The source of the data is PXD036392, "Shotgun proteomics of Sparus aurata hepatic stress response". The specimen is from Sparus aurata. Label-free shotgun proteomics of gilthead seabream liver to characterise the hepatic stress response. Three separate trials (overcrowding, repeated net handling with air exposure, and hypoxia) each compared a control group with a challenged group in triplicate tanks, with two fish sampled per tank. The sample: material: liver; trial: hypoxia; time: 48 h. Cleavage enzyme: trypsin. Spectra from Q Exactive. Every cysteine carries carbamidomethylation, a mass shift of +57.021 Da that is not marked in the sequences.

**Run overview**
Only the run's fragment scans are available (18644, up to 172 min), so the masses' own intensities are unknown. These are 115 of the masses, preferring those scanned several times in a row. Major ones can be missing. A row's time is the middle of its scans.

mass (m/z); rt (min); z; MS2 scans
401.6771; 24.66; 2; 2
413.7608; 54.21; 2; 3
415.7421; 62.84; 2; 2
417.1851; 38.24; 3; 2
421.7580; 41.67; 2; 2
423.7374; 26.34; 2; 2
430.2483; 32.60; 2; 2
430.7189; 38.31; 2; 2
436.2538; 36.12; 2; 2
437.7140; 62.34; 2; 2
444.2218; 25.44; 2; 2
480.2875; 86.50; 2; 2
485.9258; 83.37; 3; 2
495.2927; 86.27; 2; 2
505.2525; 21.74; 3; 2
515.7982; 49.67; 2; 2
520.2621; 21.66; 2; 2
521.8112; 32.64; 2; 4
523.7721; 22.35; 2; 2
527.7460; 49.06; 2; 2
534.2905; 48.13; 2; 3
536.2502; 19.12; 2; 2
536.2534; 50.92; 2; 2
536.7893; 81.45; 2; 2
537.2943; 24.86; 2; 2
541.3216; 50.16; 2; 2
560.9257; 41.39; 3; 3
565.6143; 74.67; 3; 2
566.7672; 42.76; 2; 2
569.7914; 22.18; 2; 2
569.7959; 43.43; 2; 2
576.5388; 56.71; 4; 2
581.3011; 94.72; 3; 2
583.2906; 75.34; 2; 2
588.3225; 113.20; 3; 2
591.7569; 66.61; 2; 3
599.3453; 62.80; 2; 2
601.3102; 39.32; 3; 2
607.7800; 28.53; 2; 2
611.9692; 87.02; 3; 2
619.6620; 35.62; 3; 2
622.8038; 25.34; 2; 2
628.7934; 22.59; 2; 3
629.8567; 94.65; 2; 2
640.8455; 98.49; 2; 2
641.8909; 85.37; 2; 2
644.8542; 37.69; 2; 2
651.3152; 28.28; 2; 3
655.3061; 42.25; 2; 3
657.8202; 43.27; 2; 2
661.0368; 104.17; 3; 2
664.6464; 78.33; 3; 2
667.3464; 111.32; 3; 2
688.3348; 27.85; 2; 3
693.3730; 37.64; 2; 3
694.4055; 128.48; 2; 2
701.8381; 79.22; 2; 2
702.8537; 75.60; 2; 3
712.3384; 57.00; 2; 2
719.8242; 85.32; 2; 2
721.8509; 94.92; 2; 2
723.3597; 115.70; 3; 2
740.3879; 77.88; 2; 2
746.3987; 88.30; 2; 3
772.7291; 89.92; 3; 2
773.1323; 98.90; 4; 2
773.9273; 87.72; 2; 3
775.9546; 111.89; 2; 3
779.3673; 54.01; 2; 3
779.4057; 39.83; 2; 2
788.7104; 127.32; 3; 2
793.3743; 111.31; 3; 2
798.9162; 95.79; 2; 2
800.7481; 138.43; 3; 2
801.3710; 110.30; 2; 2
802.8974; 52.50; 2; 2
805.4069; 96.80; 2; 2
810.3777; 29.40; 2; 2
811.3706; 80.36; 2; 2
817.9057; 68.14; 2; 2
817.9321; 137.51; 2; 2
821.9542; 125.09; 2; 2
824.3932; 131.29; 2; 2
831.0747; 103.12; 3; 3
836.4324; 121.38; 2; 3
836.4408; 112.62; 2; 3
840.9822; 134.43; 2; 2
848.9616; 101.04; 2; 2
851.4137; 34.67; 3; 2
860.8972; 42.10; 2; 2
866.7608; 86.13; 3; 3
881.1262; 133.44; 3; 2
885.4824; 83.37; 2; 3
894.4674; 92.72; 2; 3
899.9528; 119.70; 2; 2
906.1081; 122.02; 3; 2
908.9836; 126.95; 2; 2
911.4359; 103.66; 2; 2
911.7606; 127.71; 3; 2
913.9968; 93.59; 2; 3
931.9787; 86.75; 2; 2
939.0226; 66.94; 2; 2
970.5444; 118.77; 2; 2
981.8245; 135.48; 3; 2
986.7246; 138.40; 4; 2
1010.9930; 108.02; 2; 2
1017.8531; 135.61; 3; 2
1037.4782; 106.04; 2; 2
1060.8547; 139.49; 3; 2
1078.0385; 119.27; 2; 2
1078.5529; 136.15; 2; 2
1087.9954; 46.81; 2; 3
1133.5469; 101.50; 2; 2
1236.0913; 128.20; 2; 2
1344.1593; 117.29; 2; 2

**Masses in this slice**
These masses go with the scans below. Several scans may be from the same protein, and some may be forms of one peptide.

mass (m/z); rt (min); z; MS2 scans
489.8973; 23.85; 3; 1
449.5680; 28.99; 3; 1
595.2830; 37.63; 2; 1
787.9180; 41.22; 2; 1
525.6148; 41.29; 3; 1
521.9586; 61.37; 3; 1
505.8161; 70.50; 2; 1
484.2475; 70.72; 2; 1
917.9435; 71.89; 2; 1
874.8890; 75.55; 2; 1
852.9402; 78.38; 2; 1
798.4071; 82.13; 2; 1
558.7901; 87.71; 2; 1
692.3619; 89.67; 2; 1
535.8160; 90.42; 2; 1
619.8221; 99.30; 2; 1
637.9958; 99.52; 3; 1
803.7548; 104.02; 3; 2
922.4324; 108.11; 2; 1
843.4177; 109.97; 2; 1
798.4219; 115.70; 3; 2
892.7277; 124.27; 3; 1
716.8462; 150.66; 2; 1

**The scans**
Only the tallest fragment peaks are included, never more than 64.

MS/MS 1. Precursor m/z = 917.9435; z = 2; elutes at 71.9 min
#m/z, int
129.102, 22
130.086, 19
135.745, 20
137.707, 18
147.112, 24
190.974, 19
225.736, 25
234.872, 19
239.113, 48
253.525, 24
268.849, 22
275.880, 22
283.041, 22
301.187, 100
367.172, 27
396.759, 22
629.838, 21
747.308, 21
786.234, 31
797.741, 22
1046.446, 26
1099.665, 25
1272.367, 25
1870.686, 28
Peptide: THQYDTNVSPMFIPGK
Posterior probability: 0.90
Source protein: Glycogen debranching enzyme (AGL, A0A671UB96)
Peak labels:
- 147.112: y1
- 301.187: y3
- 239.113: b2
- 367.172: b3
- 1046.446: b9
- 129.102: y1-H2O
- 130.086: y1-NH3

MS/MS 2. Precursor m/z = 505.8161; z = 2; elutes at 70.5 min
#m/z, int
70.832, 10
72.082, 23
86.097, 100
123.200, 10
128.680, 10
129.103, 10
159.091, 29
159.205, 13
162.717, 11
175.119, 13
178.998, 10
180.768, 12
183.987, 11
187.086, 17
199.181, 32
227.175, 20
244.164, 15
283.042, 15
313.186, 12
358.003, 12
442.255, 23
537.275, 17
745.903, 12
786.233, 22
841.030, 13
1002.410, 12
Peptide: unidentified

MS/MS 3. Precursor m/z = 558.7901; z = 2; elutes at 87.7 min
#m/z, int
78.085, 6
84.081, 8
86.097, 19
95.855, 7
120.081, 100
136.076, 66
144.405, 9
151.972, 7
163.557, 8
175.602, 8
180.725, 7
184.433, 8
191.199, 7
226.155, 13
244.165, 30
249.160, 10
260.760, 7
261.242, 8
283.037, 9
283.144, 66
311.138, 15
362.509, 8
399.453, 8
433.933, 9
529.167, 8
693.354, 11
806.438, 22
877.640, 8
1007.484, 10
Peptide: FYLSQFSPK
Posterior probability: 0.90
Source protein: Glycogen debranching enzyme (AGL, A0A671UB96)
Peak labels:
- 244.165: y2
- 693.354: y6
- 806.438: y7
- 311.138: b2
- 226.155: y2-H2O
- 283.144: a2
- 84.081: immonium K-NH3
- 86.097: immonium L/I
- 120.081: immonium F
- 136.076: immonium Y

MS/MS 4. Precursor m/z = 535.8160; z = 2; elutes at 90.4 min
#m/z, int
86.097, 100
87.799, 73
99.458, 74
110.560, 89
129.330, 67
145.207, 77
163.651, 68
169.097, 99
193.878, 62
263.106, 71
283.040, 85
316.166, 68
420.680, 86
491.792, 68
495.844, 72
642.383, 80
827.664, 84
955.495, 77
Peptide: FPALPPLSTK
Posterior probability: 0.60
Also possible: none of these (confidence 0.40)
Source protein: Glycogen debranching enzyme (AGL, A0A671UB96), if the peptide is right
Peak labels:
- 642.383: y6
- 316.166: b3
- 86.097: immonium L/I

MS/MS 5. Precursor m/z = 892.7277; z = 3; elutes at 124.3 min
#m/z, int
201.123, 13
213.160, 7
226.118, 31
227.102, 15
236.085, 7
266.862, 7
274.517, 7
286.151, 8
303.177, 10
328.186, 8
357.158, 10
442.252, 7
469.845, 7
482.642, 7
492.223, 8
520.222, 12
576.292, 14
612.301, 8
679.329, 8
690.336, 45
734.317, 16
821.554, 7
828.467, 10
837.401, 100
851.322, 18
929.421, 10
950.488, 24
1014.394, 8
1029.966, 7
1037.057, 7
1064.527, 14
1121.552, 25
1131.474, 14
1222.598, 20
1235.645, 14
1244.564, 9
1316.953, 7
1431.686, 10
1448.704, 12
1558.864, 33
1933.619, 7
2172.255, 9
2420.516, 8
Peptide: VDYPQMYSEDPETGNIFNCIQR
Posterior probability: 0.90
Source protein: Glutathione S-transferase 3, mitochondrial (MGST3, A0A671W1S7)
Peak labels:
- 303.177: y2
- 576.292: y4
- 690.336: y5
- 837.401: y6
- 950.488: y7
- 1064.527: y8
- 1121.552: y9
- 1222.598: y10
- 1448.704: y12
- 734.317: b6
- 286.151: y2-NH3
- 226.118: PQ internal
- 227.102: PE internal
- 357.158: PQM internal
- 520.222: YPQM internal
- 612.301: PETGNI internal

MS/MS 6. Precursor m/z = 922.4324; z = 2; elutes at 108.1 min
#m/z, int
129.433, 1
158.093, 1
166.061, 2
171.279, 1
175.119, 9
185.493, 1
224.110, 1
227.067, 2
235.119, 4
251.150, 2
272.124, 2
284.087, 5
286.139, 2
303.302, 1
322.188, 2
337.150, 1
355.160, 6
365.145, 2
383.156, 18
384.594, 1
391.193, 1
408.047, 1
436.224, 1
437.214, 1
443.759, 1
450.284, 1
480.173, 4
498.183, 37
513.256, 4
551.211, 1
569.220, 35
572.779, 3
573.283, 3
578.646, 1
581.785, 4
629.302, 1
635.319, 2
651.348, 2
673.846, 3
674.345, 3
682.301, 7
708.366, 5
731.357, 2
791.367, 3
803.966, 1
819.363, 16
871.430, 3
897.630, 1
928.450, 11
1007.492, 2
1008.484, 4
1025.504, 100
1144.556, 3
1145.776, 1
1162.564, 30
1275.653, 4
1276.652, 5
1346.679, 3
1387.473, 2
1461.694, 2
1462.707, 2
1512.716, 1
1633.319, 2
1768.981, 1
Peptide: EN[-17.0265]GVDAIHPGYGFLSER
Posterior probability: 0.75
Also possible: none of these (confidence 0.25)
Source protein: Pyruvate carboxylase (PC, A0A671YZ76), if the peptide is right
Peak labels:
- 175.119: y1
- 391.193: y3
- 651.348: y5
- 708.366: y6
- 871.430: y7
- 928.450: y8
- 1025.504: y9
- 513.256: y9 2+
- 1162.564: y10
- 581.785: y10 2+
- 1275.653: y11
- 1346.679: y12
- 673.846: y12 2+
- 731.357: y13 2+
- 227.067: b2
- 284.087: b3
- 383.156: b4
- 498.183: b5
- 569.220: b6
- 682.301: b7
- 819.363: b8
- 158.093: y1-NH3
- 1007.492: y9-H2O
- 1008.484: y9-NH3
- 1144.556: y10-H2O
- 572.779: y10-H2O 2+
- 365.145: b4-H2O
- 480.173: b5-H2O
- 551.211: b6-H2O
- 355.160: a4
- 791.367: a8
- 235.119: HP internal
- 251.150: IH internal
- 272.124: GVD internal
- 286.139: VDA internal
- 322.188: AIH internal
- 437.214: DAIH internal
- 635.319: PGYGFL internal
- 573.283: y10-H2O 2+ iso1
- 674.345: y12 2+ iso1
- 1276.652: y11 iso1

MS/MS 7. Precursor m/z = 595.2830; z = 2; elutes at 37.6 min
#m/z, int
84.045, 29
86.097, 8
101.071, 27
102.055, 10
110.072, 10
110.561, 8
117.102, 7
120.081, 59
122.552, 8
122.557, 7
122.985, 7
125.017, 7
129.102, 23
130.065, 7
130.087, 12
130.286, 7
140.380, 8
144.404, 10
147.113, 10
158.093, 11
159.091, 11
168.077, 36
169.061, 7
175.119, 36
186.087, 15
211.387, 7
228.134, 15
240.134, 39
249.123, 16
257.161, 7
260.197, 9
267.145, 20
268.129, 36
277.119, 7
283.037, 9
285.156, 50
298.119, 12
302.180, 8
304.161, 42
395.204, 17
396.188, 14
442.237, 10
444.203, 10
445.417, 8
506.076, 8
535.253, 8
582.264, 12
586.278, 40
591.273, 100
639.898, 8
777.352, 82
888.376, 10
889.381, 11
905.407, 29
Peptide: QGVQWGTEER
Posterior probability: 0.99
Source protein: Galectin (LOC115574269, A0A671VTX0)
Peak labels:
- 175.119: y1
- 304.161: y2
- 591.273: y5
- 777.352: y6
- 905.407: y7
- 186.087: b2
- 285.156: b3
- 444.203: y7-H2O 2+
- 168.077: b2-H2O
- 169.061: b2-NH3
- 267.145: b3-H2O
- 268.129: b3-NH3
- 395.204: b4-H2O
- 396.188: b4-NH3
- 582.264: b5-NH3
- 101.071: a1
- 158.093: a2
- 257.161: a3
- 586.278: p-H2O 2+
- 228.134: VQ internal
- 84.045: immonium E-H2O
- 102.055: immonium E
- 159.091: immonium W

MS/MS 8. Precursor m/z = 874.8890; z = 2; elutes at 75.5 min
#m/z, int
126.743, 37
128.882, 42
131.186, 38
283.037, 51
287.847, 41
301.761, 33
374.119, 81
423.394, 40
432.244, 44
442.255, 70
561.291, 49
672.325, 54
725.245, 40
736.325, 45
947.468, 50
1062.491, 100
Peptide: EDEVDVDGTVEEDLGK
Posterior probability: 0.90
Source protein: Endoplasmin (HSP90B1, A0A671XH81)
Peak labels:
- 432.244: y4
- 561.291: y5
- 947.468: y9
- 1062.491: y10
- 374.119: b3
- 672.325: y6-H2O

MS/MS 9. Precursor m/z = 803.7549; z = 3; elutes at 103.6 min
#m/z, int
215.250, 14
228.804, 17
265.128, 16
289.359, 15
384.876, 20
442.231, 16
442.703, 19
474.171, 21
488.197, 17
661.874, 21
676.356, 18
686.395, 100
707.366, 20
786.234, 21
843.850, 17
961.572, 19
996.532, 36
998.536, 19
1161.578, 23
Peptide: AKPSSTDPVIPPITM[+15.9949]GDPPIGFR
Posterior probability: 0.60
Also possible: none of these (confidence 0.40)
Source protein: Pyruvate carboxylase (PC, A0A671YZ76), if the peptide is right
Peak labels:
- 686.395: y6
- 707.366: y13 2+
- 442.231: b9 2+
- 996.532: b10
- 488.197: PSSTD internal

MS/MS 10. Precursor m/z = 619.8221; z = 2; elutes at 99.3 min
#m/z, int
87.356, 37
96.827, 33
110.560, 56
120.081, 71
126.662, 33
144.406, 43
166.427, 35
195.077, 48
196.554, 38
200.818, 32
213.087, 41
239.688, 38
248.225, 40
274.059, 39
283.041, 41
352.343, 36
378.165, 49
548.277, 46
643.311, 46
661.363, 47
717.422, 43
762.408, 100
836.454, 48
Peptide: [+42.0106]-STFVTLSTGQR
Posterior probability: 0.90
Source protein: alcohol dehydrogenase (NADP(+)) (akr1a1a, A0A671VS04)
Peak labels:
- 548.277: y5
- 661.363: y6
- 762.408: y7
- 378.165: b3
- 213.087: b2-H2O
- 120.081: immonium F

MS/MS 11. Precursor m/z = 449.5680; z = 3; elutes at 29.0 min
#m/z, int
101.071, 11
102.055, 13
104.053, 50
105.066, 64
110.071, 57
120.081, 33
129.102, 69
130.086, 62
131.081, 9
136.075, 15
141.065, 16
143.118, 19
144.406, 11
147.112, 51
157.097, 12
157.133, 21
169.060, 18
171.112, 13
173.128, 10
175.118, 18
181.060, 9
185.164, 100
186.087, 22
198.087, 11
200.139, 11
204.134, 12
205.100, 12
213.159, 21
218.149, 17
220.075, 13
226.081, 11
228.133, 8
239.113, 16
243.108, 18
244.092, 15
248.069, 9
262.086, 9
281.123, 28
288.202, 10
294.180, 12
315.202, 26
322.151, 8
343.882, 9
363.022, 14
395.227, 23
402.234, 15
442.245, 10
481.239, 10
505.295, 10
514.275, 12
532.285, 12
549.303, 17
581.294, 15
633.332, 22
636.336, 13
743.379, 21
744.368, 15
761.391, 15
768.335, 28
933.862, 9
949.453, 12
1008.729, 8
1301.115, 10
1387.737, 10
Peptide: IVANGMQTHTFK
Posterior probability: 0.99
Source protein: Galectin (LOC115574269, A0A671VTX0)
Peak labels:
- 147.112: y1
- 294.180: y2
- 395.227: y3
- 532.285: y4
- 633.332: y5
- 761.391: y6
- 949.453: y8
- 213.159: b2
- 129.102: y1-H2O
- 130.086: y1-NH3
- 514.275: y4-H2O
- 743.379: y6-H2O
- 744.368: y6-NH3
- 185.164: a2
- 143.118: VA-CO internal
- 171.112: VA internal
- 186.087: AN internal
- 239.113: TH internal
- 243.108: ANG internal
- 101.071: immonium Q
- 104.053: immonium M
- 110.071: immonium H
- 120.081: immonium F

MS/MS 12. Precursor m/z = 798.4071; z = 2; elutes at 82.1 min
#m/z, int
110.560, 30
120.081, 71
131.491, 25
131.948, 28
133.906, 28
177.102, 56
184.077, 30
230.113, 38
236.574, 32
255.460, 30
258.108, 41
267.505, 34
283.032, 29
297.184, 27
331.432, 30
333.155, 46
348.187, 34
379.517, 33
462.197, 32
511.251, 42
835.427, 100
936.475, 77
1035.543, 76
Peptide: GFQEVVTPNIYNSK
Posterior probability: 0.99
Source protein: threonine--tRNA ligase (TARS1, A0A671XGP8)
Peak labels:
- 348.187: y3
- 511.251: y4
- 835.427: y7
- 936.475: y8
- 1035.543: y9
- 333.155: b3
- 462.197: b4
- 177.102: a2
- 230.113: QE-CO internal
- 258.108: QE internal
- 120.081: immonium F

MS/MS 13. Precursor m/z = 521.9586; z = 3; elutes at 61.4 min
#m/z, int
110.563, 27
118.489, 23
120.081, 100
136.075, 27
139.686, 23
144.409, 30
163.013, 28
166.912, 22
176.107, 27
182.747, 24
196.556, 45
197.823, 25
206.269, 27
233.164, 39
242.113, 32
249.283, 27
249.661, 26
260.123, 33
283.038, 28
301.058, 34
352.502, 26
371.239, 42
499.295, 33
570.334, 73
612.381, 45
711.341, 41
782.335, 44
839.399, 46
Peptide: RPGADVDAGLLQPVR
Posterior probability: 0.90
Source protein: Fibronectin (FN1, A0A671XPU4)
Peak labels:
- 371.239: y3
- 499.295: y4
- 612.381: y5
- 711.341: b7
- 839.399: b9

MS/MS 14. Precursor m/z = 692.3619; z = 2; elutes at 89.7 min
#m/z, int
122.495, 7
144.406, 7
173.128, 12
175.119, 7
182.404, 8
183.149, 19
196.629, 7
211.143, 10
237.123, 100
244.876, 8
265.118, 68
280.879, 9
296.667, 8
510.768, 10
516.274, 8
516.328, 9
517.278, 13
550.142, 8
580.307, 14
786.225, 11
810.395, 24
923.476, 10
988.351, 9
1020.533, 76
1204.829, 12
Peptide: TYVPLTEEIYR
Posterior probability: 0.99
Source protein: long-chain-fatty-acid--CoA ligase (zgc:101540, A0A671VW23)
Peak labels:
- 175.119: y1
- 580.307: y4
- 810.395: y6
- 923.476: y7
- 1020.533: y8
- 510.768: y8 2+
- 265.118: b2
- 237.123: a2
- 183.149: PL-CO internal
- 211.143: PL internal

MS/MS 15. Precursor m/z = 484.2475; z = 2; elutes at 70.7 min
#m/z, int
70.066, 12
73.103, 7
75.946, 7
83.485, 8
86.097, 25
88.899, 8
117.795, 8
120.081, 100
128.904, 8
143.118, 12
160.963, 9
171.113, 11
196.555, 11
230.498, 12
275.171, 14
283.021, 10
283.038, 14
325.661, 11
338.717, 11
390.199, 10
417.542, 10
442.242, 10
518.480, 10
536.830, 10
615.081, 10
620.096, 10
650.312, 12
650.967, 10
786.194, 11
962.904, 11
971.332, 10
Peptide: GLFPYDGAK
Posterior probability: 0.99
Source protein: Glycogen debranching enzyme (AGL, A0A671UB96)
Peak labels:
- 275.171: y3
- 390.199: y4
- 650.312: y6
- 325.661: y6 2+
- 171.113: b2
- 143.118: a2
- 70.066: immonium P
- 86.097: immonium L/I
- 120.081: immonium F

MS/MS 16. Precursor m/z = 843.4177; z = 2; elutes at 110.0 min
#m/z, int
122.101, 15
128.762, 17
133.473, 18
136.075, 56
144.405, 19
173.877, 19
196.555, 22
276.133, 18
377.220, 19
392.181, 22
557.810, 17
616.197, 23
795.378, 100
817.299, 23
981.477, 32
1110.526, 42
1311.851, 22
Peptide: YLDALESVPTMYQR
Posterior probability: 0.90
Source protein: Gamma-glutamylaminecyclotransferase (GGACT, A0A671XSA7)
Peak labels:
- 795.378: y6
- 981.477: y8
- 1110.526: y9
- 392.181: b3
- 136.075: immonium Y

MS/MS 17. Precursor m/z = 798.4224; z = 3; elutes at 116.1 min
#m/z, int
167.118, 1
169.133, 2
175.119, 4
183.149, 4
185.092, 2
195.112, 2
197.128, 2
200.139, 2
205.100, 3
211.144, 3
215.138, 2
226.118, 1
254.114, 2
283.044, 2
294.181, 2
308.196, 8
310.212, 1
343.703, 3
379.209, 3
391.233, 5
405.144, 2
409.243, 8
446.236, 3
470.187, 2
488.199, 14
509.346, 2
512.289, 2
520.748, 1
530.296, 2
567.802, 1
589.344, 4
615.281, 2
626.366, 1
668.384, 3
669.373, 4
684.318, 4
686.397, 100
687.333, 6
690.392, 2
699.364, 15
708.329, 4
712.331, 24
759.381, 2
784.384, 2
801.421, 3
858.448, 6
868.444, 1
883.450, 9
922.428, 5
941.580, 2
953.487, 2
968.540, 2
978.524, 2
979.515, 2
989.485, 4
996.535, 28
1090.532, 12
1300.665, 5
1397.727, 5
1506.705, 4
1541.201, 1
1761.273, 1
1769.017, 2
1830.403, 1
Peptide: AKPSSTDPVIPPITMGDPPIGFR
Posterior probability: 0.99
Source protein: Pyruvate carboxylase (PC, A0A671YZ76)
Peak labels:
- 175.119: y1
- 379.209: y3
- 589.344: y5
- 686.397: y6
- 343.703: y6 2+
- 801.421: y7
- 858.448: y8
- 989.485: y9
- 1090.532: y10
- 1300.665: y12
- 1397.727: y13
- 699.364: y13 2+
- 200.139: b2
- 687.333: b7
- 784.384: b8
- 883.450: b9
- 996.535: b10
- 669.373: y6-NH3
- 953.487: y18-NH3 2+
- 978.524: b10-H2O
- 979.515: b10-NH3
- 968.540: a10
- 167.118: PP-CO internal
- 169.133: PV-CO internal
- 183.149: IP-CO internal
- 185.092: PS internal
- 195.112: PP internal
- 197.128: PV internal
- 211.144: IP internal
- 215.138: IT internal
- 308.196: IPP internal
- 310.212: PVI internal
- 405.144: TMGD internal
- 409.243: PPIT internal
- 488.199: PSSTD internal
- 512.289: PPIGF internal
- 615.281: PITMGD internal
Likely also present: QAPQTIHLPTGDTLDVFDAAER [z=3] - y4 446.236, y6 708.329, y8 922.428, y14 1506.705

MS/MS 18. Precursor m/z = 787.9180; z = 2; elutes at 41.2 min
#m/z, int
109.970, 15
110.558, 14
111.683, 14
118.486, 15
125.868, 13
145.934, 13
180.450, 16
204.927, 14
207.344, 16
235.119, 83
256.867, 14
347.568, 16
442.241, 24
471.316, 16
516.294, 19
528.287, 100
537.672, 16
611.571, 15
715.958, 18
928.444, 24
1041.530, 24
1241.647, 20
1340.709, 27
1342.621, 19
Peptide: PHVSIITPSDPQQR
Posterior probability: 0.90
Source protein: Kynureninase (KYNU, A0A671YUM8)
Peak labels:
- 528.287: y4
- 928.444: y8
- 1041.530: y9
- 1241.647: y11
- 1340.709: y12
- 235.119: b2
- 516.294: b5-H2O

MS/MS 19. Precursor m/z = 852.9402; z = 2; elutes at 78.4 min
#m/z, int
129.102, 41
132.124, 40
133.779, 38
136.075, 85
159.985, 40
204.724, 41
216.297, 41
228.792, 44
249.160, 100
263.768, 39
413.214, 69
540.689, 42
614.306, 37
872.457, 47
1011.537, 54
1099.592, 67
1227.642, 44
Peptide: YLNSGAGGLGAAFIHEK
Posterior probability: 0.90
Source protein: Kynureninase (KYNU, A0A671YUM8)
Peak labels:
- 413.214: y3
- 872.457: y8
- 1099.592: y11
- 1227.642: y13
- 129.102: y1-H2O
- 249.160: a2
- 136.075: immonium Y

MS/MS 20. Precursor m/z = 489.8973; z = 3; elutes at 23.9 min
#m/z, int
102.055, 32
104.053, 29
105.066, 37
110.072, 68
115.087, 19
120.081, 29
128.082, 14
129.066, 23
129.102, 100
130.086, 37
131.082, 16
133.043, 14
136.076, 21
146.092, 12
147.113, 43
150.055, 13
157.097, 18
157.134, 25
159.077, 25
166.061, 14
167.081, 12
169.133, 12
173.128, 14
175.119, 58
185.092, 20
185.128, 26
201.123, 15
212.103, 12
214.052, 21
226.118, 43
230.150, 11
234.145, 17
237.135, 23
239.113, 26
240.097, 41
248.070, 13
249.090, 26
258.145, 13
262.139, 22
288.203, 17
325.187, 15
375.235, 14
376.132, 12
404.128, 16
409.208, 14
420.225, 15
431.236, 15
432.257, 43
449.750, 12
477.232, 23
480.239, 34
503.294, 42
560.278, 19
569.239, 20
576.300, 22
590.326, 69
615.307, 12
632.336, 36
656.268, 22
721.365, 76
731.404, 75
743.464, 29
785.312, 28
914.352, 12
Peptide: TKPQVEESCFDK
Posterior probability: 0.90
Source protein: Fibronectin (FN1, A0A671XPU4)
Peak labels:
- 147.113: y1
- 262.139: y2
- 409.208: y3
- 569.239: y4
- 656.268: y5
- 785.312: y6
- 914.352: y7
- 230.150: b2
- 129.102: y1-H2O
- 130.086: y1-NH3
- 102.055: immonium E
- 120.081: immonium F
- 133.043: immonium C(cam)
Likely also present: QQMSAGSLR [z=2] - y1 175.119, y2 288.203, y3 375.235, y4 432.257, y5 503.294, y6 590.326, y7 721.365

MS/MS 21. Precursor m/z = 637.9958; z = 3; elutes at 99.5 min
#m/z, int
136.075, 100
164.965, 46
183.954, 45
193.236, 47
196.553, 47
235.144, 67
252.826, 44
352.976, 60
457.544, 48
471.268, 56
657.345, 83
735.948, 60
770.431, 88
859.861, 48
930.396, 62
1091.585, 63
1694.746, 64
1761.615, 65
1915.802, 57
Peptide: FTDVGHDSALVIWQAPR
Posterior probability: 0.90
Source protein: Fibronectin (FN1, A0A671XPU4)
Peak labels:
- 471.268: y4
- 657.345: y5
- 770.431: y6
- 930.396: b9

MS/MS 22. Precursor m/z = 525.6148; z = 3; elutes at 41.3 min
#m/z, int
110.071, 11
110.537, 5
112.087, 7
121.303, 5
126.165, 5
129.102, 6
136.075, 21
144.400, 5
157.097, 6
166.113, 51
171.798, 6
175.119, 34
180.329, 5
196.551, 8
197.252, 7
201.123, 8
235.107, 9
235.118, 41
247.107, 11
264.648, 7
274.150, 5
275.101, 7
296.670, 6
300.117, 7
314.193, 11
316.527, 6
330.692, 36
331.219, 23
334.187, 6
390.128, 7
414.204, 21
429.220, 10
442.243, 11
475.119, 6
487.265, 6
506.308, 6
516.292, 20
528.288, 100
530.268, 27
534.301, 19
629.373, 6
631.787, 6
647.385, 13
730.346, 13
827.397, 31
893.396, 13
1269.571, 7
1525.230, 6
Peptide: PHVSIITPSDPQQR
Posterior probability: 0.99
Source protein: Kynureninase (KYNU, A0A671YUM8)
Peak labels:
- 175.119: y1
- 528.288: y4
- 264.648: y4 2+
- 730.346: y6
- 827.397: y7
- 414.204: y7 2+
- 235.118: b2
- 334.187: b3
- 534.301: b5
- 647.385: b6
- 516.292: b5-H2O
- 629.373: b6-H2O
- 506.308: a5
- 201.123: SI internal
- 300.117: PSD internal
- 110.071: immonium H
- 112.087: immonium R-NH3

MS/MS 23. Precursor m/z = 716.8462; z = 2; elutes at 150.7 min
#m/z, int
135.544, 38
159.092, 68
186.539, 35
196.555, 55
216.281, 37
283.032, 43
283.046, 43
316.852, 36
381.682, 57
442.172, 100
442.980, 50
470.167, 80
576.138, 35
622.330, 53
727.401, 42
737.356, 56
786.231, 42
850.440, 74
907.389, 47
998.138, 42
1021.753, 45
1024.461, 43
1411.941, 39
Peptide: [-17.0265]-QGDWLIDFVSNR
Posterior probability: 0.90
Source protein: Glycogen debranching enzyme (AGL, A0A671UB96)
Peak labels:
- 622.330: y5
- 737.356: y6
- 850.440: y7
- 470.167: b4
- 442.172: a4
- 159.092: immonium W

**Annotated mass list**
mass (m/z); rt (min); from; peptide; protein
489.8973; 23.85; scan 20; TKPQVEESCFDK; FN1
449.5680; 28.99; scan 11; IVANGMQTHTFK; Galectin (A0A671VTX0)
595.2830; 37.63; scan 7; QGVQWGTEER; Galectin (A0A671VTX0)
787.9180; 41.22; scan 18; PHVSIITPSDPQQR; KYNU
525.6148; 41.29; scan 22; PHVSIITPSDPQQR; KYNU
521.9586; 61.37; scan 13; RPGADVDAGLLQPVR; FN1
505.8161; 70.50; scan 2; no label; -
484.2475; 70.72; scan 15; GLFPYDGAK; AGL
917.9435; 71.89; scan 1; THQYDTNVSPMFIPGK; AGL
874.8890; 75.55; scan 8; EDEVDVDGTVEEDLGK; HSP90B1
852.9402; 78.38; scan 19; YLNSGAGGLGAAFIHEK; KYNU
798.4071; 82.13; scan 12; GFQEVVTPNIYNSK; TARS1
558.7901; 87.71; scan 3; FYLSQFSPK; AGL
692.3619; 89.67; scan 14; TYVPLTEEIYR; long-chain-fatty-acid--CoA ligase (A0A671VW23)
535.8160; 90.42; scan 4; FPALPPLSTK (uncertain); AGL, if the peptide is right
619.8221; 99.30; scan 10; [+42.0106]-STFVTLSTGQR; akr1a1a
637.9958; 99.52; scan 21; FTDVGHDSALVIWQAPR; FN1
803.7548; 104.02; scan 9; AKPSSTDPVIPPITM[+15.9949]GDPPIGFR (uncertain); Pyruvate carboxylase (A0A671YZ76), if the peptide is right
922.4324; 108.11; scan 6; EN[-17.0265]GVDAIHPGYGFLSER (uncertain); Pyruvate carboxylase (A0A671YZ76), if the peptide is right
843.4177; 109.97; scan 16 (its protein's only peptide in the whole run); YLDALESVPTMYQR; GGACT (rests on one peptide)
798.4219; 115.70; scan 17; AKPSSTDPVIPPITMGDPPIGFR; Pyruvate carboxylase (A0A671YZ76)
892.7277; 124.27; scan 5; VDYPQMYSEDPETGNIFNCIQR; MGST3
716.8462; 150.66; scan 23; [-17.0265]-QGDWLIDFVSNR; AGL

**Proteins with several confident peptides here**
- Scans 1, 3, 15 and 23: 4 peptides of Glycogen debranching enzyme (AGL, A0A671UB96). These scans cover residues 757-772, 866-874, 963-974 and 1308-1316 of its 1536 residues. Scan 4 may belong here too.
- Scans 7 and 11: 2 peptides of Galectin (LOC115574269, A0A671VTX0). These scans cover residues 279-288 and 313-324 of its 349 residues.
- Scans 13, 20 and 21: 3 peptides of Fibronectin (FN1, A0A671XPU4). These scans cover residues 87-98, 984-1000 and 2365-2379 of its 2413 residues.
- Scans 18, 19 and 22: 2 peptides of Kynureninase (KYNU, A0A671YUM8). These scans cover residues 277-293 and 386-399 of its 462 residues.